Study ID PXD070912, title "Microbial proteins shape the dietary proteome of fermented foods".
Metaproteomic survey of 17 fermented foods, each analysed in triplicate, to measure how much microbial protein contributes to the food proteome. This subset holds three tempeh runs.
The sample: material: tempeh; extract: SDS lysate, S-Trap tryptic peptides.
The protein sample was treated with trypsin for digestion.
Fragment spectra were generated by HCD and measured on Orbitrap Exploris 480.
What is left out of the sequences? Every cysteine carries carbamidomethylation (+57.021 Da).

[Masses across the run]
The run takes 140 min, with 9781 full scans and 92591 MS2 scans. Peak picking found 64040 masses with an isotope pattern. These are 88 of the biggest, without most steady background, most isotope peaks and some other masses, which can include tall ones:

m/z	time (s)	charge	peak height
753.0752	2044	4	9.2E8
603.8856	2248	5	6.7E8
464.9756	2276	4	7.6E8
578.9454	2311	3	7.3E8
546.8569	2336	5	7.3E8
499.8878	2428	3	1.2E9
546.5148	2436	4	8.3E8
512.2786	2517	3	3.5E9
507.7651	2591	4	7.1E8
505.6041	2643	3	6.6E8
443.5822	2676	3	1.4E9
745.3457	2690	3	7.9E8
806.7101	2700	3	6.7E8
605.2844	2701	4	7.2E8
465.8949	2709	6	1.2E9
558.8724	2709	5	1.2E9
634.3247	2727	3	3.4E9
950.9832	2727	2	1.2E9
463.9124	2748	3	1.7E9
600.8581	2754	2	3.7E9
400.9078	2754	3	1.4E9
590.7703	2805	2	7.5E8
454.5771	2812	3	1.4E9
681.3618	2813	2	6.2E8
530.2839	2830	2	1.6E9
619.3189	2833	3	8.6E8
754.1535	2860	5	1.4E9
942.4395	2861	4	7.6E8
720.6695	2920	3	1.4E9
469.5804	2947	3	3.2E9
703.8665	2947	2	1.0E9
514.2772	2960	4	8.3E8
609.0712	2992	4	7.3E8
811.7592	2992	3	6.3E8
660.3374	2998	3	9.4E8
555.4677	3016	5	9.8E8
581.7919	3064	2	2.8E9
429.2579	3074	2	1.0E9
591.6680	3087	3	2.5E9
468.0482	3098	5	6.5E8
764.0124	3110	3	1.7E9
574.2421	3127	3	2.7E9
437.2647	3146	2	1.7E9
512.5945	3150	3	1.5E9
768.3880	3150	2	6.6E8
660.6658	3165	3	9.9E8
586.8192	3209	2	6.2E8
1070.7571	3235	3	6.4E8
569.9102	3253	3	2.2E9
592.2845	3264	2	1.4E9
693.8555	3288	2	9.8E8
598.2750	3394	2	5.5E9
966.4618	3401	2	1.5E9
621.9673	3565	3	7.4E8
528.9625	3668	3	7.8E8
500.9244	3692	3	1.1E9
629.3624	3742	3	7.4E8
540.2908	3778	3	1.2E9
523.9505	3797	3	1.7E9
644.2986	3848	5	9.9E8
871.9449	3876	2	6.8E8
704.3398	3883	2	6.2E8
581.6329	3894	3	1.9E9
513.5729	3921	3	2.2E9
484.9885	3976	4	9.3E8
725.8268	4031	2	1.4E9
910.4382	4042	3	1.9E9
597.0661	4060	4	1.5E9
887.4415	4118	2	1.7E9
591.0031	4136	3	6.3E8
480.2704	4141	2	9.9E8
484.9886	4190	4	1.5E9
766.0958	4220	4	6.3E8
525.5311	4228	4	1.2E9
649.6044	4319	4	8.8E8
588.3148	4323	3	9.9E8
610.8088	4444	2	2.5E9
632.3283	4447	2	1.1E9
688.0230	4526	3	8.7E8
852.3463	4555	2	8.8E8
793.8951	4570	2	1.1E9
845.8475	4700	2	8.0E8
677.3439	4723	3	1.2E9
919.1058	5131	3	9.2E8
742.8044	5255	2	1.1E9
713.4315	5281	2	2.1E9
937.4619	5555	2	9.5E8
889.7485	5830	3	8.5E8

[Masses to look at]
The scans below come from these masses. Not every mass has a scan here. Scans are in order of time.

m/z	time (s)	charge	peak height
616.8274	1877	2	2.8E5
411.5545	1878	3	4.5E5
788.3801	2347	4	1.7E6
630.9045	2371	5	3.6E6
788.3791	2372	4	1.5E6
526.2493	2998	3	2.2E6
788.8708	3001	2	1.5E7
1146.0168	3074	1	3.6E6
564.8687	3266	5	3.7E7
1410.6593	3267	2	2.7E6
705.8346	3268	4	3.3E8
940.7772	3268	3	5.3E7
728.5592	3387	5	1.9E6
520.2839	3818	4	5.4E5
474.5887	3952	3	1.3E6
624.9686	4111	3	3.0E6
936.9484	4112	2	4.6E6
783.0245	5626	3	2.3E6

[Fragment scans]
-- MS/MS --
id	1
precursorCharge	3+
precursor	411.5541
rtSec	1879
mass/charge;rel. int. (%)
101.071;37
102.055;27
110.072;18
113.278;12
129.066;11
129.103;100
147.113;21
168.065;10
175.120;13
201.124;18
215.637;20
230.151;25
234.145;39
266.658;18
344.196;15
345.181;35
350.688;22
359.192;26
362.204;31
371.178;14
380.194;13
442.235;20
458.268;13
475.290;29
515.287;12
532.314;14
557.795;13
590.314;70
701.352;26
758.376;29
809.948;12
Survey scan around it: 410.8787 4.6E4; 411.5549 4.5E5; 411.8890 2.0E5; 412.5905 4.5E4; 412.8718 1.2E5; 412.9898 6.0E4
Ion assignments: 129.10 is y1-18; 590.31 is y5; 234.15 is y2; 101.07 is immonium Q; 345.18 is y3-17; 362.20 is y3; 758.38 is b7; 475.29 is y4; 102.06 is immonium E; 701.35 is y6-17; 359.19 is b3; 230.15 is b2; 350.69 is y6-18^2+; 147.11 is y1; 344.20 is y3-18; 371.18 is b7-17^2+; 458.27 is b4; 557.80 is y10-17^2+; 515.29 is b5
Call: TKEVGQDIQSK (almost certain, 99%)

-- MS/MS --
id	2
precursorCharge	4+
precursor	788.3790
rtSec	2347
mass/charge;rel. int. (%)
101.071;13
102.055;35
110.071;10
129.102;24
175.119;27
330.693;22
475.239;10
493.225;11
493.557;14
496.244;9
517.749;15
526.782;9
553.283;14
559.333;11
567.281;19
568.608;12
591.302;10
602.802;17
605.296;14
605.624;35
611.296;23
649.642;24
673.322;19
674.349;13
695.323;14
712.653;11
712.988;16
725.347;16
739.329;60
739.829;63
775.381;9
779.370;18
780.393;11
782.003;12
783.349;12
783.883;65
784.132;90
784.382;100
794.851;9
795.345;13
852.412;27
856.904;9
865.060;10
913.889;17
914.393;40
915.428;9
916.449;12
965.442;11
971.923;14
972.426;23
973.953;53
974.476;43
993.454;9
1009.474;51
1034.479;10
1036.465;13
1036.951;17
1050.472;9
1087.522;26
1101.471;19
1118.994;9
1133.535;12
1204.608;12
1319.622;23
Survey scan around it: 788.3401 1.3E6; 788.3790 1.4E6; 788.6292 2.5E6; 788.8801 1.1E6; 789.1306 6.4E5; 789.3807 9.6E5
Ion assignments: 784.38 is precursor-17^4+ 13C; 784.13 is precursor-17^4+; 783.88 is y12^2+; 973.95 is y15^2+; 1009.47 is y16^2+; 102.06 is a1; 852.41 is y13^2+; 175.12 is y1; 1087.52 is y18^2+; 649.64 is y15^3+; 611.30 is y14^3+; 1319.62 is b12; 673.32 is y16^3+; 567.28 is b10^2+; 602.80 is b11^2+; 725.35 is y18^3+; 517.75 is b9^2+; 674.35 is y5; 101.07 is immonium Q; 916.45 is y14^2+; 568.61 is y13^3+; 1204.61 is b11; 559.33 is y4; 965.44 is y15-17^2+; 1034.48 is b9; 591.30 is y9^2+; 110.07 is immonium H; 526.78 is y8^2+; 775.38 is y12-17^2+; 856.90 is b15^2+
Call: EKDRDFSVGVADQHQQEEHQLDQQKR (almost certain, 99%)

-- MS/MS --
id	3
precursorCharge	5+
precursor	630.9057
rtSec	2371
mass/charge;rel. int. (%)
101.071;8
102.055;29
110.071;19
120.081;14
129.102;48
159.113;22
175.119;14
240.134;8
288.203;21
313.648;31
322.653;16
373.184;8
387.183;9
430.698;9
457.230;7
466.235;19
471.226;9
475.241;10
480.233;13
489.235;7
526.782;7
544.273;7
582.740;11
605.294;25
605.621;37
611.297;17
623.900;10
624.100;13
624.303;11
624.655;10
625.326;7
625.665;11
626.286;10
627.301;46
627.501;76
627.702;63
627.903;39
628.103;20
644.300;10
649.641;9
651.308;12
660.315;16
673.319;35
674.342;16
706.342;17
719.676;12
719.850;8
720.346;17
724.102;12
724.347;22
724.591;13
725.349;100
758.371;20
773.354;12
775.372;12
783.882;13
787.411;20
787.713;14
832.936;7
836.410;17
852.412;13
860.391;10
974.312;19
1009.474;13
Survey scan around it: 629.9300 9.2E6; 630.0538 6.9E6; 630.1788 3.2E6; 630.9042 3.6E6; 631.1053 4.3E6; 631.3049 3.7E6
The same neutral mass as scan 2, in a different charge state and at about the same time. The peaks in common include that scan's y8^2+, y12^2+, y13^2+, y14^3+, y15^3+, y16^2+, y16^3+ and y18^3+.
Ion assignments: 725.35 is y18^3+; 627.50 is precursor-17^5+; 627.70 is precursor-17^5+ 13C; 627.30 is precursor-18^5+; 627.90 is precursor-17^5+ 13C2; 673.32 is y16^3+; 313.65 is b5-18^2+; 102.06 is a1; 724.35 is b13^2+; 628.10 is precursor-17^5+ 13C3; 758.37 is y19^3+; 110.07 is immonium H; 611.30 is y14^3+; 836.41 is y21^3+; 706.34 is y17^3+; 322.65 is b5^2+; 660.32 is b12^2+; 120.08 is immonium F; 175.12 is y1; 783.88 is y12^2+; 852.41 is y13^2+; 1009.47 is y16^2+; 775.37 is y12-17^2+; 773.35 is b6-18; 651.31 is b12-18^2+; 860.39 is b7-18; 644.30 is b5; 626.29 is b5-18; 387.18 is b6-18^2+; 430.70 is b7-18^2+; 649.64 is y15^3+; 719.85 is y11^2+; 101.07 is immonium Q; 240.13 is b2-18; 526.78 is y8^2+; 489.24 is b8^2+
Call: EKDRDFSVGVADQHQQEEHQLDQQKR (highly likely, 90%)

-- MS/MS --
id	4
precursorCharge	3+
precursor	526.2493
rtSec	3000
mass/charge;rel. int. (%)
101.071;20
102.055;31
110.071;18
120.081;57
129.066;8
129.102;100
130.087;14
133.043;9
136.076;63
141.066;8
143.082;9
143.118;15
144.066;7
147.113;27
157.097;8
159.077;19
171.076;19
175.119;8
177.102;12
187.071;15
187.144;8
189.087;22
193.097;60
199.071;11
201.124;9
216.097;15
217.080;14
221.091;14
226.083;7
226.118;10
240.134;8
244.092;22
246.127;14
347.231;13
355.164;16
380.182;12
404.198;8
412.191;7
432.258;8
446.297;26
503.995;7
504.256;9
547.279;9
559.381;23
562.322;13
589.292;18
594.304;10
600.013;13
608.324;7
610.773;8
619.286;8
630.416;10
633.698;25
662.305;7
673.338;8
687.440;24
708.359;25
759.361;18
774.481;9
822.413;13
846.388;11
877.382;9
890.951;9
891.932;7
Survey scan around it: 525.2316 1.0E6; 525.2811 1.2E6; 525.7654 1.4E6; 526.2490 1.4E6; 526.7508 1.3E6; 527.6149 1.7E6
Ion assignments: 129.10 is y1-18; 102.06 is immonium E; 147.11 is y1; 446.30 is y4; 687.44 is y7; 559.38 is y5; 159.08 is a2; 187.07 is b2; 130.09 is y1-17; 347.23 is y3; 630.42 is y6
Call: GENEEEDSGAIVTVK (almost certain, 99%)

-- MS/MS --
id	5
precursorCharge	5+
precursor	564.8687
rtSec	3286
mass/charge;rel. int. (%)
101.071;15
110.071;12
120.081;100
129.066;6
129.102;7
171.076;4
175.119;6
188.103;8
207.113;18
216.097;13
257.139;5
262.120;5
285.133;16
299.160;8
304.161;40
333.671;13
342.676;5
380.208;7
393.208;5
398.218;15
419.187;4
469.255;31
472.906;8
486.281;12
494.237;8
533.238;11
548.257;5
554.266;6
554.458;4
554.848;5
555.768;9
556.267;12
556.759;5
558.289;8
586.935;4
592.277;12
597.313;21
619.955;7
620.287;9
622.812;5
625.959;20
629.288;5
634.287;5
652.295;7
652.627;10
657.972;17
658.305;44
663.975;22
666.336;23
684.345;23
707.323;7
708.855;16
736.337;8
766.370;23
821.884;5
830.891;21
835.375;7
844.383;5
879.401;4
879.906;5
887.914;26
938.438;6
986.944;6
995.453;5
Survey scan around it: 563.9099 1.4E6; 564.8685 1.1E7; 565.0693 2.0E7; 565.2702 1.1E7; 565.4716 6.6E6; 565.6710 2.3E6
Ion assignments: 120.08 is immonium F; 304.16 is y2; 469.26 is b4; 887.91 is y15^2+; 766.37 is y13^2+; 684.35 is b6; 666.34 is b6-18; 663.98 is y17^3+; 830.89 is y14^2+; 597.31 is b5; 625.96 is y16^3+; 285.13 is b2; 708.86 is y12^2+; 398.22 is b3; 101.07 is immonium Q; 333.67 is b6-18^2+; 216.10 is internal QS; 110.07 is immonium H; 592.28 is y15^3+; 299.16 is b5^2+; 188.10 is internal QS-28; 558.29 is y9^2+; 472.91 is y12^3+; 380.21 is b3-18; 938.44 is y16^2+; 986.94 is y17-17^2+; 554.27 is y14^3+; 175.12 is y1; 622.81 is y10^2+; 257.14 is a2; 879.91 is y15-17^2+ 13C; 995.45 is y17^2+; 342.68 is b6^2+; 821.88 is y14-18^2+; 262.12 is internal FN; 419.19 is y3; 879.40 is y15-17^2+
Call: HFLAQSFNTNEDTAEKLRSPDDER (almost certain, 99%)

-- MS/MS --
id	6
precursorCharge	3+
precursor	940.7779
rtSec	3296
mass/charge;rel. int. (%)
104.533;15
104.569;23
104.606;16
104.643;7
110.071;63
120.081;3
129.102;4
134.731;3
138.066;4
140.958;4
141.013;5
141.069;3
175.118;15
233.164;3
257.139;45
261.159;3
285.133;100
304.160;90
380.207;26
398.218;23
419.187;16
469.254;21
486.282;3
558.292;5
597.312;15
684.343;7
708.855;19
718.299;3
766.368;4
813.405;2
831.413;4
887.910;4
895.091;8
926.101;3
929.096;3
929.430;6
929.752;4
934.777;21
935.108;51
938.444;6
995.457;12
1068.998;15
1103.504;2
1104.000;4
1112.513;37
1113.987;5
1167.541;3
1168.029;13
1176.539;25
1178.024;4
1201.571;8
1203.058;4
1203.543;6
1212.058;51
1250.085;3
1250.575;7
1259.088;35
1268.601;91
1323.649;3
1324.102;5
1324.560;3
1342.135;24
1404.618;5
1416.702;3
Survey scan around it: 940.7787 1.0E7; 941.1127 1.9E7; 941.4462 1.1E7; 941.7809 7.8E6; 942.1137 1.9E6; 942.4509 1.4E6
The same neutral mass as scan 5, in a different charge state and at about the same time. Shared peaks include that scan's y1, y2, y3, y9^2+, y12^2+, y13^2+, y15^2+ and y17^2+.
Ion assignments: 285.13 is b2; 1268.60 is y22^2+; 304.16 is y2; 110.07 is immonium H; 935.11 is precursor-17^3+; 1212.06 is y21^2+; 257.14 is a2; 1112.51 is y19^2+; 1259.09 is b22^2+; 380.21 is b3-18; 1176.54 is y20^2+; 1342.14 is y23^2+; 398.22 is b3; 469.25 is b4; 934.78 is precursor-18^3+; 708.86 is y12^2+; 419.19 is y3; 597.31 is b5; 175.12 is y1; 1069.00 is y18^2+; 1168.03 is y20-17^2+; 995.46 is y17^2+; 895.09 is y23^3+; 1201.57 is b21^2+; 1250.58 is b22-17^2+; 684.34 is b6; 929.43 is y16-18^2+; 1203.54 is y21-17^2+; 558.29 is y9^2+; 1404.62 is b12; 766.37 is y13^2+; 831.41 is b7; 1104.00 is y19-17^2+; 887.91 is y15^2+; 1203.06 is y21-18^2+; 261.16 is internal FL; 233.16 is internal FL-28; 718.30 is y6; 120.08 is immonium F; 1167.54 is y20-18^2+; 1416.70 is y12; 1250.09 is b22-18^2+; 1103.50 is y19-18^2+; 813.41 is b7-18
Call: HFLAQSFNTNEDTAEKLRSPDDER (almost certain, 99%)

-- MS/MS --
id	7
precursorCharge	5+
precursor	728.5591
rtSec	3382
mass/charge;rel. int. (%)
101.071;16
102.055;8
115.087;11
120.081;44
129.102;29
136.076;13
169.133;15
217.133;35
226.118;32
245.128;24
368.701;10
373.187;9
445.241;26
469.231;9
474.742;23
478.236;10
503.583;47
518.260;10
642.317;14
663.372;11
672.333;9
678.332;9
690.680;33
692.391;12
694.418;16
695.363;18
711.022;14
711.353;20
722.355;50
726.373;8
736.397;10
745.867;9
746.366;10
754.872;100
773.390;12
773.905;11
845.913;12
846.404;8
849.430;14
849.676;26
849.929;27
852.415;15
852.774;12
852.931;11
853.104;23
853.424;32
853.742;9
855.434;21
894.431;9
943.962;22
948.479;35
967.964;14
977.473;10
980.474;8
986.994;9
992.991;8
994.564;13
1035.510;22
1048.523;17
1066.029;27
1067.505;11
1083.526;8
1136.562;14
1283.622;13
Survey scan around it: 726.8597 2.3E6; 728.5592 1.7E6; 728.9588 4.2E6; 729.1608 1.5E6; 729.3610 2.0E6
Ion assignments: 754.87 is y13^2+; 503.58 is y13^3+; 120.08 is immonium F; 948.48 is y8; 217.13 is a2; 226.12 is internal PQ; 129.10 is y1-18; 1066.03 is b19^2+; 445.24 is y4; 245.13 is b2; 474.74 is y8^2+; 1035.51 is y9; 711.35 is b19^3+ 13C; 101.07 is immonium Q; 711.02 is b19^3+; 642.32 is y11^2+; 967.96 is b17^2+; 1136.56 is y10; 1283.62 is y11; 136.08 is immonium Y; 852.93 is y15^2+; 518.26 is y9^2+; 746.37 is y13-17^2+; 368.70 is y6^2+; 736.40 is y6; 373.19 is internal PQF; 745.87 is y13-18^2+; 1083.53 is b9; 102.06 is immonium E
Call: FPPQQQQTQPGKEHAMTPVPQFTSPDYKPSNK (highly likely, 90%)

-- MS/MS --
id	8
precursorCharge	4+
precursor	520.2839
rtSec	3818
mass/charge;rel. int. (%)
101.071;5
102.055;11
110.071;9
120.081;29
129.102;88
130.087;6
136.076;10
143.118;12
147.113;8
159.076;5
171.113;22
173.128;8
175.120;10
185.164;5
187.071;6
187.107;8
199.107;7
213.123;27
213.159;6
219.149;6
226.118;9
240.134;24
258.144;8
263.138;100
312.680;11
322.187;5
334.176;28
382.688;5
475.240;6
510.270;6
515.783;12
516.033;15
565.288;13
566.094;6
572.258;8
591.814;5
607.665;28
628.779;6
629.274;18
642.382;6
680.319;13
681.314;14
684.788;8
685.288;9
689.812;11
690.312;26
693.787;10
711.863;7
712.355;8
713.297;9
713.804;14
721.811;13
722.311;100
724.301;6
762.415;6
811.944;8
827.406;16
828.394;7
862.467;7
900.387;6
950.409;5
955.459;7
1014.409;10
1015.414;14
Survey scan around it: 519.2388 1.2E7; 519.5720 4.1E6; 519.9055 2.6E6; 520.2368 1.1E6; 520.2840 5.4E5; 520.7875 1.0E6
Ion assignments: 129.10 is y1-18; 120.08 is immonium F; 607.67 is y16^3+; 240.13 is b2-18; 516.03 is precursor-17^4+; 515.78 is precursor-18^4+; 312.68 is y5^2+; 102.06 is a1; 811.94 is y14^2+; 258.14 is b2; 147.11 is y1; 955.46 is y8; 862.47 is y15^2+; 130.09 is y1-17; 762.42 is y13^2+; 591.81 is y10^2+
Call: EKPTVELVKVTDDMKAFK (highly likely, 90%)

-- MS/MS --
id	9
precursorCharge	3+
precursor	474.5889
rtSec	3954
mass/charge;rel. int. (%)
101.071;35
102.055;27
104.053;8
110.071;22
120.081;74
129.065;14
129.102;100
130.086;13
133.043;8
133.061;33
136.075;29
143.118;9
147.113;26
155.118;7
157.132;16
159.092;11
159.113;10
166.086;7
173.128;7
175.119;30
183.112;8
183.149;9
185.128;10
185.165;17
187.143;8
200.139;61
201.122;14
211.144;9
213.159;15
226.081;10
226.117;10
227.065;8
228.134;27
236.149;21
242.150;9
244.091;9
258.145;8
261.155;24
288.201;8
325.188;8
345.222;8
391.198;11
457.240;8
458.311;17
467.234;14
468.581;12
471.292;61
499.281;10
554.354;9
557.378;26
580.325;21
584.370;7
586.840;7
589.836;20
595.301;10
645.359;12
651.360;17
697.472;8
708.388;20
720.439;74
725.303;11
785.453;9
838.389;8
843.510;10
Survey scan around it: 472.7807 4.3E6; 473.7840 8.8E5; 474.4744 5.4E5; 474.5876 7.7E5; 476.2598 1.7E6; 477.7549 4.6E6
Ion assignments: 129.10 is y1-18; 471.29 is y4; 101.07 is immonium Q; 147.11 is y1; 261.16 is y2; 110.07 is immonium H; 236.15 is y4^2+; 589.84 is y10^2+; 467.23 is b8-18^2+; 130.09 is y1-17; 645.36 is y11-17^2+; 468.58 is precursor-18^3+; 725.30 is b6; 226.08 is b2-18; 244.09 is b2; 227.07 is b2-17; 838.39 is b7; 325.19 is internal PLN; 133.04 is immonium C(cam); 584.37 is y5
Call: DQCAHLLIPLNK (almost certain, 99%)

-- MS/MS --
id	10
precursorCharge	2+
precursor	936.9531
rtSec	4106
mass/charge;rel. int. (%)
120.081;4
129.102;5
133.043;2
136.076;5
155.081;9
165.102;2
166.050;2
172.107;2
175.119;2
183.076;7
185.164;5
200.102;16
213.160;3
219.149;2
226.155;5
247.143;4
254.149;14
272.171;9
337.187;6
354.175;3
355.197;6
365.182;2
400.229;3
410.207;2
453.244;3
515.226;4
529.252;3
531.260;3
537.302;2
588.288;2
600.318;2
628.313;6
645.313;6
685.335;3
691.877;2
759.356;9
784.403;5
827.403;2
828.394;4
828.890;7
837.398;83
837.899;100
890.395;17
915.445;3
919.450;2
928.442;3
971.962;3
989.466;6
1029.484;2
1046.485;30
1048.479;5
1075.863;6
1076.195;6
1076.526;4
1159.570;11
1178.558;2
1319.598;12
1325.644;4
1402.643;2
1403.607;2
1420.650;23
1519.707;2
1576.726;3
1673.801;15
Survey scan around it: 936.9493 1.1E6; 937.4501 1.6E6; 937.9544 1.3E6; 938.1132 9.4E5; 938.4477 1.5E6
Ion assignments: 837.90 is y16^2+ 13C; 837.40 is y16^2+; 1046.49 is y10; 1420.65 is y13; 890.40 is y8; 200.10 is b2; 1673.80 is y16; 254.15 is internal PGV; 1319.60 is y12; 1159.57 is y11; 272.17 is y2; 155.08 is internal PG; 759.36 is y7; 183.08 is b2-17; 828.89 is y16-17^2+; 355.20 is internal PGVT; 645.31 is y6; 628.31 is internal PGVTCL; 989.47 is y9; 828.39 is y16-18^2+; 515.23 is internal PGVTC; 354.18 is b4; 453.24 is b5; 400.23 is y3; 1576.73 is y15; 827.40 is b8; 175.12 is y1; 588.29 is y5; 1403.61 is y13-17; 1519.71 is y14; 133.04 is immonium C(cam); 1402.64 is y13-18; 172.11 is a2
Call: AQPGVTCLGVMNGGMQPR (almost certain, 99%)

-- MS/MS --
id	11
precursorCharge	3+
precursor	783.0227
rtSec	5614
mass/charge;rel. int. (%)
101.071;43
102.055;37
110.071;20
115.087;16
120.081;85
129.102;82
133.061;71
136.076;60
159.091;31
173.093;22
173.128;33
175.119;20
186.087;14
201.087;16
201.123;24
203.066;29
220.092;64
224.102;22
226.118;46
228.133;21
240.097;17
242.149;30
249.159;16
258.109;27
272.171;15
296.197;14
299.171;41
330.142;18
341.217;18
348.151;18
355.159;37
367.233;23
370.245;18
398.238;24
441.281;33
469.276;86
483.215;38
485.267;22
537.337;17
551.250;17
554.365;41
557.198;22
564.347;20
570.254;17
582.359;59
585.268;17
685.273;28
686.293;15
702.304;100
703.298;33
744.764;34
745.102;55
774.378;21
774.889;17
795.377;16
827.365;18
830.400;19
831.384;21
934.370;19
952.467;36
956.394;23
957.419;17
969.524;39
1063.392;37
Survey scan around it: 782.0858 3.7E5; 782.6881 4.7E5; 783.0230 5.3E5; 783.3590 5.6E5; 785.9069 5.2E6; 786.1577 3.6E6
Ion assignments: 120.08 is immonium F; 129.10 is y1-18; 136.08 is immonium Y; 102.06 is immonium E; 159.09 is immonium W; 258.11 is b3; 240.10 is b3-18
Call: GEAVFDFAGTSSEVYGN(deam)WNAPK (less likely, 20%); GEAVFDFAGTSSEVYGNWN(deam)APK (less likely, 15%); VGDGDCGSTMYRGATAILEDMK (less likely, 10%)

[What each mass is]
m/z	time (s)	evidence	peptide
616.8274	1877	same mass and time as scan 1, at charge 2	TKEVGQDIQSK
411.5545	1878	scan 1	TKEVGQDIQSK
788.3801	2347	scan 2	EKDRDFSVGVADQHQQEEHQLDQQKR
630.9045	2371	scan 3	EKDRDFSVGVADQHQQEEHQLDQQKR
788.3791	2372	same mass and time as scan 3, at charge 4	EKDRDFSVGVADQHQQEEHQLDQQKR
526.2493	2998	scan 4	GENEEEDSGAIVTVK
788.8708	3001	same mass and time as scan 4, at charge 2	GENEEEDSGAIVTVK
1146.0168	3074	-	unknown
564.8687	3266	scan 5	HFLAQSFNTNEDTAEKLRSPDDER
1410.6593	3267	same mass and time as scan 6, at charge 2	HFLAQSFNTNEDTAEKLRSPDDER
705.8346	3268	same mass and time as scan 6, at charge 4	HFLAQSFNTNEDTAEKLRSPDDER
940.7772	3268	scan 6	HFLAQSFNTNEDTAEKLRSPDDER
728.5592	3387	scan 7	FPPQQQQTQPGKEHAMTPVPQFTSPDYKPSNK
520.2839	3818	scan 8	EKPTVELVKVTDDMKAFK
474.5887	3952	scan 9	DQCAHLLIPLNK
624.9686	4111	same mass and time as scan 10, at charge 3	AQPGVTCLGVMNGGMQPR
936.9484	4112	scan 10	AQPGVTCLGVMNGGMQPR
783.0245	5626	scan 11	GEAVFDFAGTSSEVYGN(deam)WNAPK (only a guess)